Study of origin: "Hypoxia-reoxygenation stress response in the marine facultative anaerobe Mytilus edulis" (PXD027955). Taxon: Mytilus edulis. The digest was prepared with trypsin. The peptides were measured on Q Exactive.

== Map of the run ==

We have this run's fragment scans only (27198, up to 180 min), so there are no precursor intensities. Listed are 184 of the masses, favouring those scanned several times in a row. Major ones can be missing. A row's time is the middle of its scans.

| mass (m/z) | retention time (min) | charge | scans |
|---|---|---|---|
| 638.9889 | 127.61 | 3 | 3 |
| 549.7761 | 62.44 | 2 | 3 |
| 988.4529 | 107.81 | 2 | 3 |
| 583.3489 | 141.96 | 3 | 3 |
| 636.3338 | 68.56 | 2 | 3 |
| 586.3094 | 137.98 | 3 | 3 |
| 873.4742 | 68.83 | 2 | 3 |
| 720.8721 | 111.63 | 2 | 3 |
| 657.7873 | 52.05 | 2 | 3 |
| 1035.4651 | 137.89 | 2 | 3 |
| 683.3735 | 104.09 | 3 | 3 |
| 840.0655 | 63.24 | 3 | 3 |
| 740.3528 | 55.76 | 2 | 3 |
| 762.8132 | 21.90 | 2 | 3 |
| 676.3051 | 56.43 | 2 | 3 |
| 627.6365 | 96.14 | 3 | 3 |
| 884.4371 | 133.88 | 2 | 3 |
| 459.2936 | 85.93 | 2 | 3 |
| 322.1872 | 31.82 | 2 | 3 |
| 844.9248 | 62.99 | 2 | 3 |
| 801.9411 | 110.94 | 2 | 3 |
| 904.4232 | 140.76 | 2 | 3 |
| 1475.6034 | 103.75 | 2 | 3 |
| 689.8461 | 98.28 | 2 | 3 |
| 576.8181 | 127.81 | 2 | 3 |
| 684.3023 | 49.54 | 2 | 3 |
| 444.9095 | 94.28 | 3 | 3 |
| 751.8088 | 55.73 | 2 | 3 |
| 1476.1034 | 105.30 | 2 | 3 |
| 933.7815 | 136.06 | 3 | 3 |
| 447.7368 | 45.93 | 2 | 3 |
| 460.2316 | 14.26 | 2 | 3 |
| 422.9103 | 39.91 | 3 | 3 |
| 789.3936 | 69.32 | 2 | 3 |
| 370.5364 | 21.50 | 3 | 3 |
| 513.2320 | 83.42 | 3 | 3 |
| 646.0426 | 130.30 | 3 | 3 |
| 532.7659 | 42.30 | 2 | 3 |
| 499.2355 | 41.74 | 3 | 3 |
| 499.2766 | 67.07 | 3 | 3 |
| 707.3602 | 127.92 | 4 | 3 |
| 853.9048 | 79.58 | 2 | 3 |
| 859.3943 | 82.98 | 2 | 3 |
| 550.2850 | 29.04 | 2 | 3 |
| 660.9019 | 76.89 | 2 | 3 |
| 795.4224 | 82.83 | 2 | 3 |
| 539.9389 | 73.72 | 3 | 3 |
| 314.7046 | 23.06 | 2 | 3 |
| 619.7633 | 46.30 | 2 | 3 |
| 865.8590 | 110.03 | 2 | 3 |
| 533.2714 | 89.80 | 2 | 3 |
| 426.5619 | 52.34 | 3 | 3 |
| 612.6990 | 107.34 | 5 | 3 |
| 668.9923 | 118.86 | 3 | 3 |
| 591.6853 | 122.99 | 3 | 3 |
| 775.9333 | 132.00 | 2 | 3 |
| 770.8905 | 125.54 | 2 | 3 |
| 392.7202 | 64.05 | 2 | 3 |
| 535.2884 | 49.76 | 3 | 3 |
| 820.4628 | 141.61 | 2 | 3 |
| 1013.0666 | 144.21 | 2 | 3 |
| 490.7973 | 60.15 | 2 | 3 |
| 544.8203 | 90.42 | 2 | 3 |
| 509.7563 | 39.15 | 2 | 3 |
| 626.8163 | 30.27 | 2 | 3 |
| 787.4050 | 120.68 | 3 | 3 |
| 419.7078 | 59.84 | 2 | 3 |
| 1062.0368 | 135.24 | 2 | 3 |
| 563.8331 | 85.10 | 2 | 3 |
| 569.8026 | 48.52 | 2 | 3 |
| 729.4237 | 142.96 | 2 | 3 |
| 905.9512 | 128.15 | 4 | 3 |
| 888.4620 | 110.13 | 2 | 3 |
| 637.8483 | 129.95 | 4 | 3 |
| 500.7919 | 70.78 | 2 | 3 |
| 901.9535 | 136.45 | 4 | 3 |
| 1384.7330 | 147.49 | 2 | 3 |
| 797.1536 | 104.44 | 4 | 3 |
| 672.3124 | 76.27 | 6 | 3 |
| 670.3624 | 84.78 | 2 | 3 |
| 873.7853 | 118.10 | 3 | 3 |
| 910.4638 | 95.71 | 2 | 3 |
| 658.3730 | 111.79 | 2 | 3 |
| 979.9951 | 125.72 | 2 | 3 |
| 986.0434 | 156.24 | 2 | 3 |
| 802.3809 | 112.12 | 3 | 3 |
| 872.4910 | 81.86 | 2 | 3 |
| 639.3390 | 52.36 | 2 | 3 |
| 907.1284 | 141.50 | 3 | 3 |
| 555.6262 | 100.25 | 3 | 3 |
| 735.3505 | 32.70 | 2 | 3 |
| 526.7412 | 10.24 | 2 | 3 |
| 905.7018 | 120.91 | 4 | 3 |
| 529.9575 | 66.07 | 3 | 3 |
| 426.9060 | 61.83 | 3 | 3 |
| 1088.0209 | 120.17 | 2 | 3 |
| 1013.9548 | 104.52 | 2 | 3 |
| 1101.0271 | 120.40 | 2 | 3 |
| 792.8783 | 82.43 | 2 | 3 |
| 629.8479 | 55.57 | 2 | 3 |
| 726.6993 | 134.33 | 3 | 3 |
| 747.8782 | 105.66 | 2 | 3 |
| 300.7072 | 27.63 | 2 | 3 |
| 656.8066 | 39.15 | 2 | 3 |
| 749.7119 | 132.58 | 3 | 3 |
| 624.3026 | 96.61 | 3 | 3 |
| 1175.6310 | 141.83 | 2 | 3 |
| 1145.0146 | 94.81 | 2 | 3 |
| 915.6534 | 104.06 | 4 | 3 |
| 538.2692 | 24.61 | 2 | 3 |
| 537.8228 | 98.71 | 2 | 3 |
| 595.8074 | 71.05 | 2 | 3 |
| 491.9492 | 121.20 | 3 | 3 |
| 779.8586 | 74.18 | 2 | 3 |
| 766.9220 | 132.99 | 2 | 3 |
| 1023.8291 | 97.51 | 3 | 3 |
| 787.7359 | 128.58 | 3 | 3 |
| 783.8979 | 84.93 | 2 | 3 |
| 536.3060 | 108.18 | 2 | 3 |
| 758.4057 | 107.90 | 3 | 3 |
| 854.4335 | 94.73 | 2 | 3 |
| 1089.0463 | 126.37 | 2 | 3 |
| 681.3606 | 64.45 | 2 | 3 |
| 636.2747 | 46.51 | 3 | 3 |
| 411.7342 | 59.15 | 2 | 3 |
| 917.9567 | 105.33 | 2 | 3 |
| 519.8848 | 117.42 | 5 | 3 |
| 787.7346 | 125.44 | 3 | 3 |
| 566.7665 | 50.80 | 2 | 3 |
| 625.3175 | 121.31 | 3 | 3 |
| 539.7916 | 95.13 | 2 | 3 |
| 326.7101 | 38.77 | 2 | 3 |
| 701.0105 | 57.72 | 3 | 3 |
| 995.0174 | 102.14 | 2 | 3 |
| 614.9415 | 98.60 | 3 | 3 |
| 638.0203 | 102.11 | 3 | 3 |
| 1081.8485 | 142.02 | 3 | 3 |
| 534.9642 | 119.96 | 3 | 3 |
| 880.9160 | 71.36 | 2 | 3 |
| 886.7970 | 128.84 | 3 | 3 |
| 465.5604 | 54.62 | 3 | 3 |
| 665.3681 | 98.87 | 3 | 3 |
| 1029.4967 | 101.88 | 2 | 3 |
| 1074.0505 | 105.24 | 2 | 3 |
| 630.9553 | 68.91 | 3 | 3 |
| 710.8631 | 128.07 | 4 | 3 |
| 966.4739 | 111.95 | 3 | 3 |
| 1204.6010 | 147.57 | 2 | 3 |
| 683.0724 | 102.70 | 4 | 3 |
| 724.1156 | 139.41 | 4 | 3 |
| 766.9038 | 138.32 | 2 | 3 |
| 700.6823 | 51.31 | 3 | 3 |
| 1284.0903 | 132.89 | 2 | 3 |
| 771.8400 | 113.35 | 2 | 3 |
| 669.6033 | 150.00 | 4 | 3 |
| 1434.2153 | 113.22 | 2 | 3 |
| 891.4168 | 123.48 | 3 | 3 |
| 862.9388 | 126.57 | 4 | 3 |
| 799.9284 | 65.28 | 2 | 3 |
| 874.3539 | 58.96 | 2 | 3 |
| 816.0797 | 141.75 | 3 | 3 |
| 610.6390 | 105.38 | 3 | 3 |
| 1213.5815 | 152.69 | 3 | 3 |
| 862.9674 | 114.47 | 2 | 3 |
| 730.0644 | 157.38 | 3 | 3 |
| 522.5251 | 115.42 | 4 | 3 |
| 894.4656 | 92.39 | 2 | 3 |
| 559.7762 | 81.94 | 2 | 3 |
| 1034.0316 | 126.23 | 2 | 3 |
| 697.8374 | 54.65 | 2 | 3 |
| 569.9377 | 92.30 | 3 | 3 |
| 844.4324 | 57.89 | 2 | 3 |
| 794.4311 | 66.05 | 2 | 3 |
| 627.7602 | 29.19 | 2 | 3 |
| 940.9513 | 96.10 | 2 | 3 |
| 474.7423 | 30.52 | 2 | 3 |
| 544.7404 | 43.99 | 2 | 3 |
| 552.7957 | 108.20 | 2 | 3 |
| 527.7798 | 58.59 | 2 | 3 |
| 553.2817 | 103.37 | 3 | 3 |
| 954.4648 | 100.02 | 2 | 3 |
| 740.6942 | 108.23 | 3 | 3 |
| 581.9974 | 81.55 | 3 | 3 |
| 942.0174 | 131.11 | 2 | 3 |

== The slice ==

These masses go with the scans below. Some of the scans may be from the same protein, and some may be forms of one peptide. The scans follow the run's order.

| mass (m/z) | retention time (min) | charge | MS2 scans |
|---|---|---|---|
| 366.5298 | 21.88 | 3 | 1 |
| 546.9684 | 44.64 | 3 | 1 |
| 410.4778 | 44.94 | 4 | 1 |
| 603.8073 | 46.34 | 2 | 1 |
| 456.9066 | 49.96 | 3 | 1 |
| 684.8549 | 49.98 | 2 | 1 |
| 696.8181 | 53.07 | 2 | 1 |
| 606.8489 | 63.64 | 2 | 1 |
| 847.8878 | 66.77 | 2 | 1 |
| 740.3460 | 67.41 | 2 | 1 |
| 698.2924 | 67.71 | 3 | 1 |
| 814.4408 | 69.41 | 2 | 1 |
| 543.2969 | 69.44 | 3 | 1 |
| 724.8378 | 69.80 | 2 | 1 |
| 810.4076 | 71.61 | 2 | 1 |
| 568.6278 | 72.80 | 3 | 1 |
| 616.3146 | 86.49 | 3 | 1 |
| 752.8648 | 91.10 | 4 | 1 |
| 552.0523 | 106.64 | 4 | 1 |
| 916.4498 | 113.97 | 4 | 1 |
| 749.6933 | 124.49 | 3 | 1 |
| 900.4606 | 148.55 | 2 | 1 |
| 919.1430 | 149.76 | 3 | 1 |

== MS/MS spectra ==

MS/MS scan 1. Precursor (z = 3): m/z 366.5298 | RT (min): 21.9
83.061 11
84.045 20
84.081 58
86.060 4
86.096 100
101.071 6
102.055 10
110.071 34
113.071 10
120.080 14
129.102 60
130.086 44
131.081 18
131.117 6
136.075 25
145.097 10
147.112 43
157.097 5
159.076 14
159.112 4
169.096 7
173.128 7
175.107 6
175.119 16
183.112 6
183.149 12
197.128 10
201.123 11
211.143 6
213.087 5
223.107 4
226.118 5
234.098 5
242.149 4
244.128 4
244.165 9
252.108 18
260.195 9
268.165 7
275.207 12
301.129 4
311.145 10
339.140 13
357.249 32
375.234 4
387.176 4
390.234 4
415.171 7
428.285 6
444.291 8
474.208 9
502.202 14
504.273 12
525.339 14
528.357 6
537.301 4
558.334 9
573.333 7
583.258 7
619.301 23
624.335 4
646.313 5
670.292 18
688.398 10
Identified fragments: 147.112: y1 | 260.195: y2 | 357.249: y3 | 428.285: y4 | 525.339: y5 | 688.398: y6 | 159.076: b2 | 670.292: b7 | 129.102: y1-18 | 130.086: y1-17 | 131.081: a2 | 169.096: int(PA) | 183.149: int(PL-28) | 211.143: int(PL) | 252.108: int(GGH) | 301.129: int(HY) | 339.140: int(SGGH) | 415.171: int(GGHY) | 84.081: imm. K-17 | 86.096: imm. L/I | 110.071: imm. H | 136.075: imm. Y
Match: ASGGHYPAPLK 99%

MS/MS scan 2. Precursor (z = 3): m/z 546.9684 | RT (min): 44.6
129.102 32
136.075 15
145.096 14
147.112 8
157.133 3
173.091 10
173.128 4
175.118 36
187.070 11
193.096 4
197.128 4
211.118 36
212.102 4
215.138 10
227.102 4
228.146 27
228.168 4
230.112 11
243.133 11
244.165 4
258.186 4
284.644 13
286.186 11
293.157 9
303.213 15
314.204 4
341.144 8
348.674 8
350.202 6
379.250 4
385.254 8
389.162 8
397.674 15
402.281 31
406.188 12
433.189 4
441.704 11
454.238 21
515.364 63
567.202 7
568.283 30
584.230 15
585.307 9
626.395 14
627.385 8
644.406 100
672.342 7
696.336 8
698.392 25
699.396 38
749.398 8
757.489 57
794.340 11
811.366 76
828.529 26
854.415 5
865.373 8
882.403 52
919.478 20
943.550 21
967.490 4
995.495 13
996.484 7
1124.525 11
Identified fragments: 175.118: y1 | 303.213: y2 | 402.281: y3 | 515.364: y4 | 258.186: y4^2+ | 644.406: y5 | 757.489: y6 | 379.250: y6^2+ | 828.529: y7 | 943.550: y8 | 228.146: b2 | 454.238: b4 | 568.283: b5 | 284.644: b5^2+ | 696.336: b6 | 348.674: b6^2+ | 811.366: b7 | 406.188: b7^2+ | 882.403: b8 | 441.704: b8^2+ | 995.495: b9 | 1124.525: b10 | 286.186: y2-17 | 385.254: y3-17 | 626.395: y5-18 | 627.385: y5-17 | 211.118: b2-17 | 794.340: b7-17 | 397.674: b7-17^2+ | 865.373: b8-17 | 433.189: b8-17^2+ | 967.490: a9 | 187.070: int(DA) | 215.138: int(LE-28) | 227.102: int(PE) | 228.168: int(VK) | 243.133: int(LE) | 341.144: int(PEN) | 584.230: int(PENQD)
Match: ARPENQDALEIVKR 99%

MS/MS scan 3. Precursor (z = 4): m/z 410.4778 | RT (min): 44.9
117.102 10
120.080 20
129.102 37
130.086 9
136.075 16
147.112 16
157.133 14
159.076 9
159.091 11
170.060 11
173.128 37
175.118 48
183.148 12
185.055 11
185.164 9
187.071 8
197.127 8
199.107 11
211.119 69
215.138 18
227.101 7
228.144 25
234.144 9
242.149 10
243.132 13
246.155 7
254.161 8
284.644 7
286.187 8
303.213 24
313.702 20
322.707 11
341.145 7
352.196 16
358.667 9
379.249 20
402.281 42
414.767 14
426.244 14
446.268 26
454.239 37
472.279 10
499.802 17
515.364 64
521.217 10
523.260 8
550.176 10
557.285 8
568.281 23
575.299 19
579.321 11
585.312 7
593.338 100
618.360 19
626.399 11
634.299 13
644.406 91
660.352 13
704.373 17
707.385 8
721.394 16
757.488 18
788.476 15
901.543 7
The same neutral mass as scan 2, in a different charge state and at about the same time. Shared peaks include scan 2's b5^2+, y1, y2, y3, y4, y5, y6 and y6^2+.
Identified fragments: 175.118: y1 | 303.213: y2 | 402.281: y3 | 515.364: y4 | 644.406: y5 | 322.707: y5^2+ | 757.488: y6 | 379.249: y6^2+ | 414.767: y7^2+ | 472.279: y8^2+ | 228.144: b2 | 454.239: b4 | 568.281: b5 | 284.644: b5^2+ | 286.187: y2-17 | 626.399: y5-18 | 313.702: y5-18^2+ | 211.119: b2-17 | 426.244: a4 | 159.076: int(DA-28) | 187.071: int(DA) | 199.107: int(PE-28) | 215.138: int(LE-28) | 227.101: int(PE) | 243.132: int(LE) | 254.161: int(RP) | 341.145: int(PEN)
Match: ARPENQDALEIVKR 99%

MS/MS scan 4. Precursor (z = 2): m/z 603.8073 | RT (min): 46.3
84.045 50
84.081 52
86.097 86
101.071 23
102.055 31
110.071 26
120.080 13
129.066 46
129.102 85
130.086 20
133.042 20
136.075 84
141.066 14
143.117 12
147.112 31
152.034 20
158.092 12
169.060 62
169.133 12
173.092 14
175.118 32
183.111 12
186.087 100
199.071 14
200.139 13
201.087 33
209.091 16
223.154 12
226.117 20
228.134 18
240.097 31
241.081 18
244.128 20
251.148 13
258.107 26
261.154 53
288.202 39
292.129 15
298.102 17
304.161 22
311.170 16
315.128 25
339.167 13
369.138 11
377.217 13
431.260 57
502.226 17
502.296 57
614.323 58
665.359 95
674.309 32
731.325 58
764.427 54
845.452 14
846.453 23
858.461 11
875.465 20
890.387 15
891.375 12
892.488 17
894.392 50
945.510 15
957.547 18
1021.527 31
Identified fragments: 147.112: y1 | 261.154: y2 | 431.260: y4 | 502.296: y5 | 665.359: y6 | 764.427: y7 | 892.488: y8 | 1021.527: y9 | 186.087: b2 | 315.128: b3 | 129.102: y1-18 | 130.086: y1-17 | 244.128: y2-17 | 875.465: y8-17 | 169.060: b2-17 | 298.102: b3-17 | 158.092: a2 | 129.066: int(AG) | 200.139: int(QV-28) | 228.134: int(QV) | 240.097: int(QE-18) | 258.107: int(QE) | 292.129: int(YAG) | 84.045: imm. E-18 | 84.081: imm. K-17 | 86.097: imm. L/I | 101.071: imm. Q | 102.055: imm. E | 136.075: imm. Y
Match: GQEQVYAGLNK 99%

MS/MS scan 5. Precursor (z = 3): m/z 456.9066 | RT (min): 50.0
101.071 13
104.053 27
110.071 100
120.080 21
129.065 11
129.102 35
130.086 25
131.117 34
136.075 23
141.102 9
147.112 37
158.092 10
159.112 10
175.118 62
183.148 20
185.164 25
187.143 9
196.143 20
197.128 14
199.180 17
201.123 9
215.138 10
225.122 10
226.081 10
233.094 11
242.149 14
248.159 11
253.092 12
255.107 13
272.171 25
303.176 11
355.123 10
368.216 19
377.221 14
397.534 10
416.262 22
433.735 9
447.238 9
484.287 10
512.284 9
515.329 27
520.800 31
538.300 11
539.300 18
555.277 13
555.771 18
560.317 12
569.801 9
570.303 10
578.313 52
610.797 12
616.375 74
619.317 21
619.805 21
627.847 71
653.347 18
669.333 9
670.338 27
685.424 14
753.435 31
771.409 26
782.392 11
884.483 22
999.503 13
Identified fragments: 175.118: y1 | 303.176: y2 | 416.262: y3 | 515.329: y4 | 616.375: y5 | 753.435: y6 | 377.221: y6^2+ | 884.483: y7 | 999.503: y8 | 242.149: b2 | 158.092: y1-17 | 368.216: y6-18^2+ | 433.735: y7-18^2+ | 555.277: y9-18^2+ | 555.771: y9-17^2+ | 619.805: y10-17^2+ | 225.122: b2-17 | 201.123: int(TV) | 101.071: imm. Q | 104.053: imm. M | 110.071: imm. H
Match: LQQDMHTVLQR 99%

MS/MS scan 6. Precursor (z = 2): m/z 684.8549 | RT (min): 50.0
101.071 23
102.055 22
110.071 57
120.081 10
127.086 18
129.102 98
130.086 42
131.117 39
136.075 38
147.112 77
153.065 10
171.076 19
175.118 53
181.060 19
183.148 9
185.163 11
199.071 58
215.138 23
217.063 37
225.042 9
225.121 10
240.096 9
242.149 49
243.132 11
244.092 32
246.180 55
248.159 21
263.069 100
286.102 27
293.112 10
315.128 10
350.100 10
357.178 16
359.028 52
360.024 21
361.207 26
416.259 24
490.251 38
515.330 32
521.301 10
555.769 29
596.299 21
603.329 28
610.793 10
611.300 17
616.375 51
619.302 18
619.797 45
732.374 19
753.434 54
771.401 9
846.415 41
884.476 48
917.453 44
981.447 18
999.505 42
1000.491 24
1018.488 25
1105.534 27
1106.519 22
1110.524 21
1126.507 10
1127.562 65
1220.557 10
Same neutral mass as scan 5, in a different charge state and at about the same time. Shared peaks include that scan's b2, y1, y3, y4, y5, y6, y7 and y8.
Identified fragments: 175.118: y1 | 416.259: y3 | 515.330: y4 | 616.375: y5 | 753.434: y6 | 884.476: y7 | 999.505: y8 | 1127.562: y9 | 242.149: b2 | 1110.524: y9-17 | 555.769: y9-17^2+ | 619.302: y10-18^2+ | 619.797: y10-17^2+ | 225.121: b2-17 | 101.071: imm. Q | 110.071: imm. H
Match: LQQDMHTVLQR 99%
Likely co-fragmented peptide: M[+15.9949]DSTANEIEDVK, charge 2, m/z 684.30; its peaks: 147.112: y1 | 246.180: y2 | 263.069: b2 | 350.100: b3 | 361.207: y3 | 490.251: y4 | 603.329: y5 | 732.374: y6 | 846.415: y7 | 917.453: y8 | 1105.534: y10 | 1220.557: y11

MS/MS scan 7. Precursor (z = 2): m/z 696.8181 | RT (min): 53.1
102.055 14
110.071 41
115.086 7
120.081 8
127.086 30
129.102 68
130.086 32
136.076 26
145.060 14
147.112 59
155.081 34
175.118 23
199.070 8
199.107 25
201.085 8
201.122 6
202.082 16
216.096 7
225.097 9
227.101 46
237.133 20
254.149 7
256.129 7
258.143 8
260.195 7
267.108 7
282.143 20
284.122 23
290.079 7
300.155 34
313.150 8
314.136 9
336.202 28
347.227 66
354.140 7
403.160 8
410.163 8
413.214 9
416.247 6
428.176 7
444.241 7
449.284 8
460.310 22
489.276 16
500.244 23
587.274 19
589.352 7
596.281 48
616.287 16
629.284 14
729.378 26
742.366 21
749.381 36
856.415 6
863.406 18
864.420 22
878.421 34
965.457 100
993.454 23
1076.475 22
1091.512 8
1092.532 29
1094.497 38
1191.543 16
Identified fragments: 147.112: y1 | 260.195: y2 | 347.227: y3 | 460.310: y4 | 589.352: y5 | 749.381: y6 | 878.421: y7 | 965.457: y8 | 1094.497: y9 | 1191.543: y10 | 596.281: y10^2+ | 145.060: b2 | 202.082: b3 | 428.176: b5 | 129.102: y1-18 | 130.086: y1-17 | 587.274: y10-18^2+ | 410.163: b5-18 | 127.086: int(GP-28) | 155.081: int(GP) | 199.107: int(PE-28) | 201.122: int(IS) | 227.101: int(PE) | 284.122: int(GPE) | 290.079: int(EC[+57.0215]) | 403.160: int(C[+57.0215]EI) | 102.055: imm. E
Match: SGGPESEC[+57.0215]EISIK 99%

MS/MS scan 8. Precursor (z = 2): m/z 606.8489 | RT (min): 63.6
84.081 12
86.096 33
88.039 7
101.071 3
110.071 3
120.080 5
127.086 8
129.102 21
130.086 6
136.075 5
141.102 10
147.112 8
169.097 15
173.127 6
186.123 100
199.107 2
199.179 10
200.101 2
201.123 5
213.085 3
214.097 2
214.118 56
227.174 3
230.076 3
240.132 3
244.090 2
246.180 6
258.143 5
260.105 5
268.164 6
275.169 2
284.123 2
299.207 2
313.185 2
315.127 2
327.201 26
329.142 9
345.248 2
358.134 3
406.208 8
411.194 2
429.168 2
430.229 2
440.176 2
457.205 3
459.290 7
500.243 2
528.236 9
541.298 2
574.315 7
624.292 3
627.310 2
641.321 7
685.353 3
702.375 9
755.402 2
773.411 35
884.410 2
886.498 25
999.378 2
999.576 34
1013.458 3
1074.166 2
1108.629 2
Identified fragments: 147.112: y1 | 246.180: y2 | 345.248: y3 | 459.290: y4 | 574.315: y5 | 702.375: y6 | 773.411: y7 | 886.498: y8 | 999.576: y9 | 214.118: b2 | 327.201: b3 | 129.102: y1-18 | 130.086: y1-17 | 685.353: y6-17 | 755.402: y7-18 | 186.123: a2 | 299.207: a3 | 199.179: int(LL-28) | 200.101: int(AQ) | 227.174: int(LL) | 230.076: int(DN) | 244.090: int(QD) | 313.185: int(LAQ) | 315.127: int(AQD) | 329.142: int(DNV) | 358.134: int(QDN) | 429.168: int(AQDN) | 84.081: imm. K-17 | 86.096: imm. L/I | 88.039: imm. D | 101.071: imm. Q
Match: NVLLAQDNVVK 99%

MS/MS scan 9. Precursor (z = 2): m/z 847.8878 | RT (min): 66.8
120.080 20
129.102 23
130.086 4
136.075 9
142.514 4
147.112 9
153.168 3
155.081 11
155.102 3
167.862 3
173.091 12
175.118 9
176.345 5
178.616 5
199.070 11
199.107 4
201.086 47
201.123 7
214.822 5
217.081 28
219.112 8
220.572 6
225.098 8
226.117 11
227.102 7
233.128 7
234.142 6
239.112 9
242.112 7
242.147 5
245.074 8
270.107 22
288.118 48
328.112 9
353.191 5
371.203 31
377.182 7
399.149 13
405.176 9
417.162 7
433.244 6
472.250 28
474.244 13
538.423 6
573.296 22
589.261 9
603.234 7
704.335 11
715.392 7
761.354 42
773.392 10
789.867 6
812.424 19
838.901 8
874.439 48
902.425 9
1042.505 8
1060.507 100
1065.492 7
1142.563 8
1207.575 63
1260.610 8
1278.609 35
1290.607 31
Identified fragments: 147.112: y1 | 234.142: y2 | 371.203: y3 | 472.250: y4 | 573.296: y5 | 704.335: y6 | 761.354: y7 | 874.439: y8 | 1060.507: y10 | 1207.575: y11 | 1278.609: y12 | 201.086: b2 | 288.118: b3 | 417.162: b4 | 129.102: y1-18 | 130.086: y1-17 | 353.191: y3-18 | 1042.505: y10-18 | 1260.610: y12-18 | 270.107: b3-18 | 399.149: b4-18 | 173.091: a2 | 199.070: int(ES-18) | 217.081: int(ES) | 219.112: int(AF) | 225.098: int(HS) | 239.112: int(TH) | 405.176: int(EAFG) | 120.080: imm. F
Match: AESEAFGELGMTTHSK 99%

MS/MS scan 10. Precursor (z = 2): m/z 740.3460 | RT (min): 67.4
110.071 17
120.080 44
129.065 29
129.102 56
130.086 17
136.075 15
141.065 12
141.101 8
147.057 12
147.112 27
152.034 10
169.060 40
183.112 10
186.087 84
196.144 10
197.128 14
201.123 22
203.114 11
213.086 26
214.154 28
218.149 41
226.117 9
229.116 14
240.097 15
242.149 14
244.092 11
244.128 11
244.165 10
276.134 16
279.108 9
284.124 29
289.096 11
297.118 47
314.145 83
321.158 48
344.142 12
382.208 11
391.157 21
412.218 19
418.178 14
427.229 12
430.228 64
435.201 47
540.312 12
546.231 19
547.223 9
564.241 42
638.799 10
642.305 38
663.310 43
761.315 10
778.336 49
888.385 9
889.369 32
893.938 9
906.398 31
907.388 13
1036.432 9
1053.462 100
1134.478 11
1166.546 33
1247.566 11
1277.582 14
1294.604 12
Identified fragments: 147.112: y1 | 321.158: y2 | 435.201: y3 | 564.241: y4 | 663.310: y5 | 778.336: y6 | 906.398: y7 | 1053.462: y8 | 1166.546: y9 | 1294.604: y10 | 186.087: b2 | 314.145: b3 | 427.229: b4 | 129.102: y1-18 | 130.086: y1-17 | 418.178: y3-17 | 546.231: y4-18 | 761.315: y6-17 | 888.385: y7-18 | 889.369: y7-17 | 1036.432: y8-17 | 1277.582: y10-17 | 638.799: y10-18^2+ | 169.060: b2-17 | 297.118: b3-17 | 201.123: int(VE-28) | 214.154: int(QI-28) | 229.116: int(VE) | 242.149: int(QI) | 244.092: int(QD) | 276.134: int(FQ) | 289.096: int(NC[+71.0371]) | 344.142: int(DVE) | 391.157: int(FQD) | 120.080: imm. F
Match: GQQIFQDVENC[+71.0371]K 75%

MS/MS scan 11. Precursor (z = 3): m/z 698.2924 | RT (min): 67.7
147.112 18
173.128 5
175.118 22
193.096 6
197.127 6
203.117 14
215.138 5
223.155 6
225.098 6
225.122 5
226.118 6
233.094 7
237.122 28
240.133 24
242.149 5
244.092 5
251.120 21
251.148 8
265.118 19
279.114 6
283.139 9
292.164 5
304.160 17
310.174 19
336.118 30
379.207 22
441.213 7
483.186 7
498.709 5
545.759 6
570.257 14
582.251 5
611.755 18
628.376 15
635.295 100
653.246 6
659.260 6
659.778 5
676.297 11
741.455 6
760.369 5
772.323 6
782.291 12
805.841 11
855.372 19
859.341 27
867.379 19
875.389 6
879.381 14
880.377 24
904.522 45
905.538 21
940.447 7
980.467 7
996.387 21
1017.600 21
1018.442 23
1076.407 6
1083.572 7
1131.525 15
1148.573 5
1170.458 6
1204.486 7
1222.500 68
Identified fragments: 147.112: y1 | 310.174: y2 | 441.213: y3 | 570.257: y4 | 772.323: y6 | 859.341: y7 | 498.709: y8^2+ | 1222.500: y10 | 611.755: y10^2+ | 805.841: y13^2+ | 879.381: y14^2+ | 336.118: b3 | 483.186: b4 | 292.164: y2-18 | 1204.486: y10-18 | 653.246: int(PEHSSD)
Match: DGYFMEKPEHSSDEMYK 99%

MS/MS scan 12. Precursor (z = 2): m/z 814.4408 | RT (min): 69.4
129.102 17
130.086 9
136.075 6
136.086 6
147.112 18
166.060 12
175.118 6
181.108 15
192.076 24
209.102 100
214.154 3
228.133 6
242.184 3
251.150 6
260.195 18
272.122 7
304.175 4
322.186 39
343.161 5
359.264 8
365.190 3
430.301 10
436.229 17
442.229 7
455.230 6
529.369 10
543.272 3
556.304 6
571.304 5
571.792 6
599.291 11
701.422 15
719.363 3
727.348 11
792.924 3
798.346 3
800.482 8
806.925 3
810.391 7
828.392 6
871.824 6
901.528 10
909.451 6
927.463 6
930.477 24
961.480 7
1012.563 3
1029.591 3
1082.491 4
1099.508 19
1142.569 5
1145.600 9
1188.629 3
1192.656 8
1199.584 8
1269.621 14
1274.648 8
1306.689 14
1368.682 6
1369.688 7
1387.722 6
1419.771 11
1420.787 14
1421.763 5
Identified fragments: 147.112: y1 | 260.195: y2 | 359.264: y3 | 430.301: y4 | 529.369: y5 | 701.422: y7 | 800.482: y8 | 901.528: y9 | 1029.591: y10 | 1192.656: y11 | 1306.689: y12 | 1419.771: y13 | 209.102: b2 | 322.186: b3 | 436.229: b4 | 599.291: b5 | 727.348: b6 | 828.392: b7 | 927.463: b8 | 1099.508: b10 | 1269.621: b12 | 1368.682: b13 | 129.102: y1-18 | 130.086: y1-17 | 242.184: y2-18 | 1012.563: y10-17 | 304.175: b3-18 | 810.391: b7-18 | 909.451: b8-18 | 455.230: b8-18^2+ | 1082.491: b10-17 | 181.108: a2 | 228.133: int(LN) | 251.150: int(HL) | 272.122: int(VGD) | 343.161: int(GDVA) | 365.190: int(HLN) | 136.075: imm. Y | 1369.688: b13 isotope
Match: AHLNYQTVGDVAVIK 99%

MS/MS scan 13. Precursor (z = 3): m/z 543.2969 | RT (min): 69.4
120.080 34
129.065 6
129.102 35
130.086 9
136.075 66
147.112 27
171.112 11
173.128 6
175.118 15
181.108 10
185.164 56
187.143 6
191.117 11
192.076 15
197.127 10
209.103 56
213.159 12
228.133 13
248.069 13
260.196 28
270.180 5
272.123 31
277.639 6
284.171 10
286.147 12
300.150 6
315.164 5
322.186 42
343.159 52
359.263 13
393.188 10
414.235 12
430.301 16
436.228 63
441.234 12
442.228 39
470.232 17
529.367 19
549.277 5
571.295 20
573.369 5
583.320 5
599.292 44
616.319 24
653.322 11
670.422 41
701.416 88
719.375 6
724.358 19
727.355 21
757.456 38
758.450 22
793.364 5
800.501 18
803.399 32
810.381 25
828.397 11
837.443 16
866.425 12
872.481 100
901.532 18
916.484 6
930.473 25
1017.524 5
Same neutral mass as scan 12, at another charge and at about the same time. Recurring here: that scan's b7, y1, y2, y3, y4, y5, y7 and y9.
Identified fragments: 147.112: y1 | 260.196: y2 | 359.263: y3 | 430.301: y4 | 529.367: y5 | 701.416: y7 | 901.532: y9 | 209.103: b2 | 322.186: b3 | 436.228: b4 | 599.292: b5 | 300.150: b5^2+ | 727.355: b6 | 828.397: b7 | 129.102: y1-18 | 130.086: y1-17 | 810.381: b7-18 | 181.108: a2 | 571.295: a5 | 171.112: int(VA) | 185.164: int(VI-28) | 213.159: int(VI) | 228.133: int(LN) | 270.180: int(VAV) | 272.123: int(VGD) | 343.159: int(GDVA) | 136.075: imm. Y
Match: AHLNYQTVGDVAVIK 99%

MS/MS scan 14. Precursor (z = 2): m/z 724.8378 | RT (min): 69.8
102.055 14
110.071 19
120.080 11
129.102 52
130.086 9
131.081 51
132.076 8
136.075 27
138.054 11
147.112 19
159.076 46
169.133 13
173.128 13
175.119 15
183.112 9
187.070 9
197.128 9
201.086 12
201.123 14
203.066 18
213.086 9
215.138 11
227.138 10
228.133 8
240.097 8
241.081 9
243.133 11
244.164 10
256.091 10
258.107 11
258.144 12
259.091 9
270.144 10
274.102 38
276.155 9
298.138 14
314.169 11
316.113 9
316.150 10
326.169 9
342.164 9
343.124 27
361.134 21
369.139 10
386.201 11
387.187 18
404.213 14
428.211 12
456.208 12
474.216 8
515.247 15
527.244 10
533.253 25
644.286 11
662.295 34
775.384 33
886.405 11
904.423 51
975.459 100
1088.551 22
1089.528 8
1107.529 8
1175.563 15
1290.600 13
Identified fragments: 147.112: y1 | 276.155: y2 | 404.213: y3 | 533.253: y4 | 662.295: y5 | 775.384: y6 | 904.423: y7 | 975.459: y8 | 1088.551: y9 | 1175.563: y10 | 1290.600: y11 | 159.076: b2 | 274.102: b3 | 361.134: b4 | 474.216: b5 | 129.102: y1-18 | 130.086: y1-17 | 258.144: y2-18 | 386.201: y3-18 | 387.187: y3-17 | 515.247: y4-18 | 644.286: y5-18 | 886.405: y7-18 | 256.091: b3-18 | 343.124: b4-18 | 456.208: b5-18 | 527.244: b6-18 | 131.081: a2 | 173.128: int(SL-28) | 183.112: int(SL-18) | 187.070: int(AD) | 201.086: int(AE) | 201.123: int(SL) | 203.066: int(DS) | 215.138: int(EI-28) | 240.097: int(EQ-18) | 241.081: int(EE-18) | 243.133: int(EI) | 258.107: int(EQ) | 259.091: int(EE) | 298.138: int(DSL-18) | 314.169: int(LAE) | 316.150: int(DSL) | 102.055: imm. E
Match: SADSLAEIEEQEK 99%

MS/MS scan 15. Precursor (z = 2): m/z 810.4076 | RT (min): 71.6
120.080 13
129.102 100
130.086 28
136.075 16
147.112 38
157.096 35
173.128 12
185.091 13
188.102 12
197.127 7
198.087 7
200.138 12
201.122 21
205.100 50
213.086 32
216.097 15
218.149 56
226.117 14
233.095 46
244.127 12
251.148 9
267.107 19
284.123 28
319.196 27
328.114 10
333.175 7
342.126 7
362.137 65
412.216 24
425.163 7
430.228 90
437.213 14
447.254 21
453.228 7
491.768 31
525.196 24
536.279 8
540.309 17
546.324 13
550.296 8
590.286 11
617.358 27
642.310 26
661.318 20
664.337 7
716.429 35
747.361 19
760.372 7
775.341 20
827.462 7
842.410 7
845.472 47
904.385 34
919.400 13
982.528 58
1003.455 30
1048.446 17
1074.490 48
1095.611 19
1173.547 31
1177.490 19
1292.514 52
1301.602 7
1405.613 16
Identified fragments: 147.112: y1 | 218.149: y2 | 319.196: y3 | 447.254: y4 | 546.324: y5 | 617.358: y6 | 716.429: y7 | 845.472: y8 | 982.528: y9 | 491.768: y9^2+ | 1095.611: y10 | 233.095: b2 | 362.137: b3 | 525.196: b4 | 775.341: b6 | 904.385: b7 | 1003.455: b8 | 1074.490: b9 | 1173.547: b10 | 1301.602: b11 | 129.102: y1-18 | 130.086: y1-17 | 200.138: y2-18 | 201.122: y2-17 | 430.228: y4-17 | 827.462: y8-18 | 642.310: b11-18^2+ | 205.100: a2 | 251.148: int(LH) | 267.107: int(HE) | 437.213: int(HEVA) | 136.075: imm. Y
Match: TMEYLHEVAVQTAK 99%

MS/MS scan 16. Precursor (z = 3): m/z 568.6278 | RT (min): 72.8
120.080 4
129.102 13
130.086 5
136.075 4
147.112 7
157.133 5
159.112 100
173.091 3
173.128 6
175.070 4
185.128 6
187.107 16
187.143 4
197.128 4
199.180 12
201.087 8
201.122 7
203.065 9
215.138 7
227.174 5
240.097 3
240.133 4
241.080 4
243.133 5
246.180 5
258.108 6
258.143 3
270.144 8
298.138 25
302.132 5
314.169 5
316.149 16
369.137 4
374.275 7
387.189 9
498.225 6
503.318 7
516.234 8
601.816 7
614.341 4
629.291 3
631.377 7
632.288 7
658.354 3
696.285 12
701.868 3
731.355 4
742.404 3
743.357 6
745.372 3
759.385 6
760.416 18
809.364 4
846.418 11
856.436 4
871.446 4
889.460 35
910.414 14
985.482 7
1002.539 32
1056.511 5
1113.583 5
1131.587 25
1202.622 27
Identified fragments: 147.112: y1 | 246.180: y2 | 374.275: y3 | 503.318: y4 | 631.377: y5 | 760.416: y6 | 889.460: y7 | 1002.539: y8 | 1131.587: y9 | 1202.622: y10 | 601.816: y10^2+ | 658.354: y11^2+ | 701.868: y12^2+ | 759.385: y13^2+ | 187.107: b2 | 302.132: b3 | 129.102: y1-18 | 130.086: y1-17 | 614.341: y5-17 | 742.404: y6-18 | 871.446: y7-18 | 1113.583: y9-18 | 159.112: a2 | 157.133: int(LA-28) | 173.091: int(AE-28) | 173.128: int(SL-28) | 175.070: int(DS-28) | 185.128: int(LA) | 201.087: int(AE) | 201.122: int(SL) | 203.065: int(DS) | 215.138: int(EI-28) | 240.097: int(EQ-18) | 240.133: int(EK-18) | 243.133: int(EI) | 258.108: int(EQ) | 258.143: int(EK) | 298.138: int(DSL-18) | 314.169: int(LAE) | 316.149: int(DSL) | 387.189: int(DSLA)
Match: SVDSLAEIEEQEKVK 99%

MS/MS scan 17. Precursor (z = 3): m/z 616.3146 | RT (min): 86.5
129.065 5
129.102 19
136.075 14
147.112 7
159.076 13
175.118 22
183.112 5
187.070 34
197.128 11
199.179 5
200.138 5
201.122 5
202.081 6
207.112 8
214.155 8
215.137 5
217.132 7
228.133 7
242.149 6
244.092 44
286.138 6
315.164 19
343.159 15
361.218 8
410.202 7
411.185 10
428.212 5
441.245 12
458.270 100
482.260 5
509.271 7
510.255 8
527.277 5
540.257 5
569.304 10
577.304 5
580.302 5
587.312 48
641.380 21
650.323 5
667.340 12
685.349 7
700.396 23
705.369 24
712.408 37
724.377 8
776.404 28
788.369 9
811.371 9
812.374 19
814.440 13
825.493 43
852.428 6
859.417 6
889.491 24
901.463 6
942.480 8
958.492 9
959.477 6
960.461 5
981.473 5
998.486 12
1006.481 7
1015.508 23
Identified fragments: 175.118: y1 | 361.218: y3 | 458.270: y4 | 587.312: y5 | 700.396: y6 | 814.440: y7 | 901.463: y8 | 958.492: y9 | 1015.508: y10 | 242.149: b2 | 428.212: b4 | 527.277: b5 | 685.349: b7 | 441.245: y4-17 | 569.304: y5-18 | 998.486: y10-17 | 410.202: b4-18 | 411.185: b4-17 | 509.271: b5-18 | 510.255: b5-17 | 580.302: b6-18 | 667.340: b7-18 | 214.155: a2 | 159.076: int(AS) | 187.070: int(GE) | 200.138: int(NI-28) | 202.081: int(SN) | 228.133: int(NI) | 286.138: int(GEV) | 315.164: int(SNI)
Match: QLGEVASFGGSNIEPSVR 99%

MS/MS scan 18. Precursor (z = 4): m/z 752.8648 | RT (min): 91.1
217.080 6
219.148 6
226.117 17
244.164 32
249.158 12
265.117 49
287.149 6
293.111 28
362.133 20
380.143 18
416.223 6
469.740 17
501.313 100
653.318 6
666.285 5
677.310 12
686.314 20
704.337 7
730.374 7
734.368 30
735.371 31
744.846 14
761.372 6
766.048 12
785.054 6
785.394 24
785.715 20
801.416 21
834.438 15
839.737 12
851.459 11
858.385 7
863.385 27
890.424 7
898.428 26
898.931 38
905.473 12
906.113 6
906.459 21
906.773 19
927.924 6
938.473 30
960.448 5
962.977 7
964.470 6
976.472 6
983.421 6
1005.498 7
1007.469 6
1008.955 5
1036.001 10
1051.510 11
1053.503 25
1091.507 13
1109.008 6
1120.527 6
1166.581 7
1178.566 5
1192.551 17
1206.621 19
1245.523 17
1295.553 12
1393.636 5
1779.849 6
Identified fragments: 501.313: y4 | 730.374: y6 | 801.416: y7 | 938.473: y8 | 469.740: y8^2+ | 1053.503: y9 | 1166.581: y10 | 898.428: y15^2+ | 766.048: y19^3+ | 785.054: y20^3+ | 906.113: y23^3+ | 293.111: b2 | 380.143: b3 | 761.372: y13-17^2+ | 1091.507: y18-17^2+ | 362.133: b3-18 | 265.117: a2 | 898.931: y15^2+ isotope
Match: YESLYGPQFKPC[+57.0215]QMLLDHANDPTKR 90%

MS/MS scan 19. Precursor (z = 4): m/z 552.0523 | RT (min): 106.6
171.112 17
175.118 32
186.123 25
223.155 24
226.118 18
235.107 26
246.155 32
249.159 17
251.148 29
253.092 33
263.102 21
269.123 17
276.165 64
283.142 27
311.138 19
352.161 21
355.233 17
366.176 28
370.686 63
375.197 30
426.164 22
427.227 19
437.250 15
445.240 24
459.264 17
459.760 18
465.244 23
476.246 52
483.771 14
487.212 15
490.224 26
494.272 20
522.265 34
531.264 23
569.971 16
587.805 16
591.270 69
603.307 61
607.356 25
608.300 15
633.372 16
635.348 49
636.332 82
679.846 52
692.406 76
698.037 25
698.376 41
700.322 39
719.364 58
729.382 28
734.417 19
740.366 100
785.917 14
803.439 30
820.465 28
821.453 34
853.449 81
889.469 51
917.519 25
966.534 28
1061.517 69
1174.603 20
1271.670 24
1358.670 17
Identified fragments: 175.118: y1 | 276.165: y2 | 476.246: y4 | 591.270: y5 | 719.364: y6 | 889.469: y8 | 445.240: y8^2+ | 1061.517: y10 | 531.264: y10^2+ | 1174.603: y11 | 587.805: y11^2+ | 1271.670: y12 | 636.332: y12^2+ | 1358.670: y13 | 679.846: y13^2+ | 729.382: y14^2+ | 785.917: y15^2+ | 569.971: y16^3+ | 698.037: y20^3+ | 171.112: b2 | 635.348: b6 | 607.356: a6 | 223.155: int(HI-28) | 251.148: int(HI) | 253.092: int(DH) | 352.161: int(VDH) | 366.176: int(DHI) | 437.250: int(HIVS) | 465.244: int(LVDH) | 698.376: y20^3+ isotope
Match: IGLVDHIVSPLGDGLKDAETR 99%

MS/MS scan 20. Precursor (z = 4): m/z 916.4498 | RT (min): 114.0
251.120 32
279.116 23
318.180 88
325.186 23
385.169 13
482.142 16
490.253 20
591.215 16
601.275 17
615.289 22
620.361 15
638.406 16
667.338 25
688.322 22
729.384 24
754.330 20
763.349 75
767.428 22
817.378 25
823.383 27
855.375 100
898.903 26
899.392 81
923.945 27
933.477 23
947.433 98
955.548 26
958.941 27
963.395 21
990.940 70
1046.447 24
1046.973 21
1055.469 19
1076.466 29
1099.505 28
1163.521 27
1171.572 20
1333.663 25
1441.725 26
Identified fragments: 963.395: y8 | 1076.466: y9 | 1163.521: y10 | 763.349: y13^2+ | 855.375: y15^2+ | 898.903: y16^2+ | 947.433: y17^2+ | 990.940: y18^2+ | 1055.469: y19^2+ | 318.180: b3 | 955.548: b9 | 899.392: y8-64 | 754.330: y13-18^2+ | 823.383: y15-64^2+ | 958.941: y18-64^2+ | 1046.447: y19-18^2+ | 1046.973: y19-17^2+ | 325.186: int(PVQ)
Match: LGFLPVQTVLEGDALESPSPSPQHSISSQDM[+15.9949]HSR 90%

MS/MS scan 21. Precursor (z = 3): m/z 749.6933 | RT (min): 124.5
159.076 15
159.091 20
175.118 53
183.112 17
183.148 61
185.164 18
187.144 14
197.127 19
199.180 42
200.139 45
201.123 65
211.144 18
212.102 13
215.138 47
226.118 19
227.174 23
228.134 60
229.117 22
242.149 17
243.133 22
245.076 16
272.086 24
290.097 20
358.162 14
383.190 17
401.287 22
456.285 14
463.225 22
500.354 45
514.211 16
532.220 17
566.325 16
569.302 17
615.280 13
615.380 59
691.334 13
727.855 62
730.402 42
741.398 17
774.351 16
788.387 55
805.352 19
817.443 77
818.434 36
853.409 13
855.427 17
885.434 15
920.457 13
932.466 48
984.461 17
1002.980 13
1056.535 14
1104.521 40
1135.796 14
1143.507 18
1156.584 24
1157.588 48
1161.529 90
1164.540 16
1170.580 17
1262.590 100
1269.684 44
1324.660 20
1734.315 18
Identified fragments: 175.118: y1 | 401.287: y3 | 500.354: y4 | 615.380: y5 | 730.402: y6 | 817.443: y7 | 932.466: y8 | 1104.521: y10 | 1161.529: y11 | 1262.590: y12 | 691.334: y19^3+ | 290.097: b3 | 532.220: b5 | 774.351: b7 | 727.855: y14-18^2+ | 272.086: b3-18 | 514.211: b5-18 | 159.076: int(TG) | 183.148: int(PL-28) | 187.144: int(LT-28) | 197.127: int(LT-18) | 199.180: int(IL-28) | 201.123: int(DL-28) | 211.144: int(PL) | 215.138: int(LT) | 227.174: int(IL) | 229.117: int(DL) | 243.133: int(LE) | 358.162: int(DLE)
Match: SSDLELEPLTGGDDSDDVILR picked at isotope +1 99%

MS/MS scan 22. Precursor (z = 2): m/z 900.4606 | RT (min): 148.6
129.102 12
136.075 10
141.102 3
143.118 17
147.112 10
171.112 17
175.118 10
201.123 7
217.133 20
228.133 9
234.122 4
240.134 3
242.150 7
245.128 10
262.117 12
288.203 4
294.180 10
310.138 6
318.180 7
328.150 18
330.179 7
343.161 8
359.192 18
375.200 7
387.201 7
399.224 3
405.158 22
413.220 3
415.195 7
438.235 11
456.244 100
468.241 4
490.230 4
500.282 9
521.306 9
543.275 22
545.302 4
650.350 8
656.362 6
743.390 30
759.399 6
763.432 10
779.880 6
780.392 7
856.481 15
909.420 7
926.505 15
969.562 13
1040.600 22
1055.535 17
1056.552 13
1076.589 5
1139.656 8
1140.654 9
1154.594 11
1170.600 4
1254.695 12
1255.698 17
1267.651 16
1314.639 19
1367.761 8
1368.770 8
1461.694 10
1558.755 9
Identified fragments: 147.112: y1 | 294.180: y2 | 521.306: y4 | 650.350: y5 | 763.432: y6 | 926.505: y7 | 1055.535: y8 | 1154.594: y9 | 1314.639: y10 | 1461.694: y11 | 1558.755: y12 | 779.880: y12^2+ | 171.112: b2 | 242.150: b3 | 129.102: y1-18 | 143.118: a2 | 375.200: int(NLF) | 405.158: int(PFC[+57.0215]) | 136.075: imm. Y
Match: GLAPFC[+57.0215]VEYLENLFK 90%

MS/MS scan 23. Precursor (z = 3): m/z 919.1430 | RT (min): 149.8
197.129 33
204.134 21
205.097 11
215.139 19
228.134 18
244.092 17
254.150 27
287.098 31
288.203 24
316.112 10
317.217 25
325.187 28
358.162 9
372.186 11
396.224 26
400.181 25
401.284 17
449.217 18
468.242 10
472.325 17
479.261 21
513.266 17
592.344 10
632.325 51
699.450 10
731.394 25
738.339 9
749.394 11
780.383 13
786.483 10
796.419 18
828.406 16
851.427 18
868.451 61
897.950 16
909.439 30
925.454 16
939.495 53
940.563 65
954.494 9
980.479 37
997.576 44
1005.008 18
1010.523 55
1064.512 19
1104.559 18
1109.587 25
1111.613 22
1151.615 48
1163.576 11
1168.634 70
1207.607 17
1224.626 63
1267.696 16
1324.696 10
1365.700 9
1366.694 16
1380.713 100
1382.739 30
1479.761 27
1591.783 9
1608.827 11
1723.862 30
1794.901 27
Identified fragments: 204.134: y2 | 317.217: y3 | 632.325: y6 | 731.394: y7 | 868.451: y8 | 939.495: y9 | 1010.523: y10 | 1109.587: y11 | 1224.626: y12 | 1380.713: y14 | 1479.761: y15 | 1608.827: y16 | 1723.862: y17 | 1794.901: y18 | 897.950: y18^2+ | 954.494: y19^2+ | 1005.008: y20^2+ | 1104.559: y23^2+ | 205.097: b2 | 449.217: b4 | 851.427: y8-17 | 1207.607: y12-17 | 1591.783: y16-17 | 197.129: int(PV) | 215.139: int(TL) | 228.134: int(VGA) | 254.150: int(PVG) | 316.112: int(ADE) | 325.187: int(PVGA) | 358.162: int(EDL) | 396.224: int(PVGAA)
Match: FGFPVGAATLADEVGVDVAAHVAEDLGK 90%

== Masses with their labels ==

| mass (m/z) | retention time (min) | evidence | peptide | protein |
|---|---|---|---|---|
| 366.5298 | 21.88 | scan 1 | ASGGHYPAPLK | enoyl-CoA hydratase (A0A8S3RDS9) |
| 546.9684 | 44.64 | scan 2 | ARPENQDALEIVKR | enoyl-CoA hydratase (A0A8S3RDS9) |
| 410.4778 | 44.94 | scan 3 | ARPENQDALEIVKR | enoyl-CoA hydratase (A0A8S3RDS9) |
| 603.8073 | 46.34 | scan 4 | GQEQVYAGLNK | enoyl-CoA hydratase (A0A8S3RDS9) |
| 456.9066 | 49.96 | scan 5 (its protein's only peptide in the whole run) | LQQDMHTVLQR | Uncharacterized protein (A0A8S3SM10) (rests on one peptide) |
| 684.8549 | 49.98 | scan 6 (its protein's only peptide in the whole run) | LQQDMHTVLQR | Uncharacterized protein (A0A8S3SM10) (rests on one peptide) |
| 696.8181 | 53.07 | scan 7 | SGGPESEC[+57.0215]EISIK | P-type Cu(+) transporter (A0A8S3Q6R1) |
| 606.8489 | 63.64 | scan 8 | NVLLAQDNVVK | receptor protein-tyrosine kinase (A0A8S3PYB7) |
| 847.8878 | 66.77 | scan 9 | AESEAFGELGMTTHSK | enoyl-CoA hydratase (A0A8S3RDS9) |
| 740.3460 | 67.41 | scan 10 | GQQIFQDVENC[+71.0371]K (uncertain) | enoyl-CoA hydratase (A0A8S3RDS9), if the peptide is right |
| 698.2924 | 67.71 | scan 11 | DGYFMEKPEHSSDEMYK | receptor protein-tyrosine kinase (A0A8S3PYB7) |
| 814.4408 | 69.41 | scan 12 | AHLNYQTVGDVAVIK | enoyl-CoA hydratase (A0A8S3RDS9) |
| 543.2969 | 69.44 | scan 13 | AHLNYQTVGDVAVIK | enoyl-CoA hydratase (A0A8S3RDS9) |
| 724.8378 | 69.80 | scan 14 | SADSLAEIEEQEK | ZP domain-containing protein (A0A8S3UXV2) |
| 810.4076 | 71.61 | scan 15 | TMEYLHEVAVQTAK | enoyl-CoA hydratase (A0A8S3RDS9) |
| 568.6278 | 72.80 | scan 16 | SVDSLAEIEEQEKVK | a variant or close relative of ZP domain-containing protein (A0A8S3UXV2) |
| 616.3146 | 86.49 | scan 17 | QLGEVASFGGSNIEPSVR | Dystrophin, isoforms A/C/F/G/H,Dystrophin-related protein 2,Utrophin,Dystrophin,Dystrophin, isoform E,Dystrophin, isoform B,Dystrophin, isoform D (A0A8S3QP07) |
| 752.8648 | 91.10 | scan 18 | YESLYGPQFKPC[+57.0215]QMLLDHANDPTKR | enoyl-CoA hydratase (A0A8S3RDS9) |
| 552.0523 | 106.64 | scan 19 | IGLVDHIVSPLGDGLKDAETR | enoyl-CoA hydratase (A0A8S3RDS9) |
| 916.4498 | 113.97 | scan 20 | LGFLPVQTVLEGDALESPSPSPQHSISSQDM[+15.9949]HSR | Dystrophin, isoforms A/C/F/G/H,Dystrophin-related protein 2,Utrophin,Dystrophin,Dystrophin, isoform E,Dystrophin, isoform B,Dystrophin, isoform D (A0A8S3QP07) |
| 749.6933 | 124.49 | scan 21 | SSDLELEPLTGGDDSDDVILR picked at isotope +1 | receptor protein-tyrosine kinase (A0A8S3PYB7) |
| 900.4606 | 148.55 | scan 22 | GLAPFC[+57.0215]VEYLENLFK | Transmembrane protein 214 (A0A8S3SJX2) |
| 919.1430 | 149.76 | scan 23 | FGFPVGAATLADEVGVDVAAHVAEDLGK | enoyl-CoA hydratase (A0A8S3RDS9) |

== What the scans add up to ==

- Scans 1, 2, 3, 4, 9, 12, 13, 15, 18, 19 and 23: 9 peptides of enoyl-CoA hydratase (MEDL_21747, A0A8S3RDS9). These scans cover residues 38-52, 214-248, 292-302, 323-338, 401-411, 537-564, 604-617 and 694-718 of its 722 residues. Scan 10 may belong here too.
- Scans 8, 11 and 21: 3 peptides of receptor protein-tyrosine kinase (MEDL_3471, A0A8S3PYB7). These scans cover residues 662-672, 750-766 and 881-901 of its 998 residues.
- Scans 14 and 16: 2 peptides of ZP domain-containing protein (MEDL_58020, A0A8S3UXV2) or of its close relatives.
- Scans 17 and 20: 2 peptides of Dystrophin, isoforms A/C/F/G/H,Dystrophin-related protein 2,Utrophin,Dystrophin,Dystrophin, isoform E,Dystrophin, isoform B,Dystrophin, isoform D (MEDL_12106, A0A8S3QP07). These scans cover residues 490-507 and 635-668 of its 930 residues.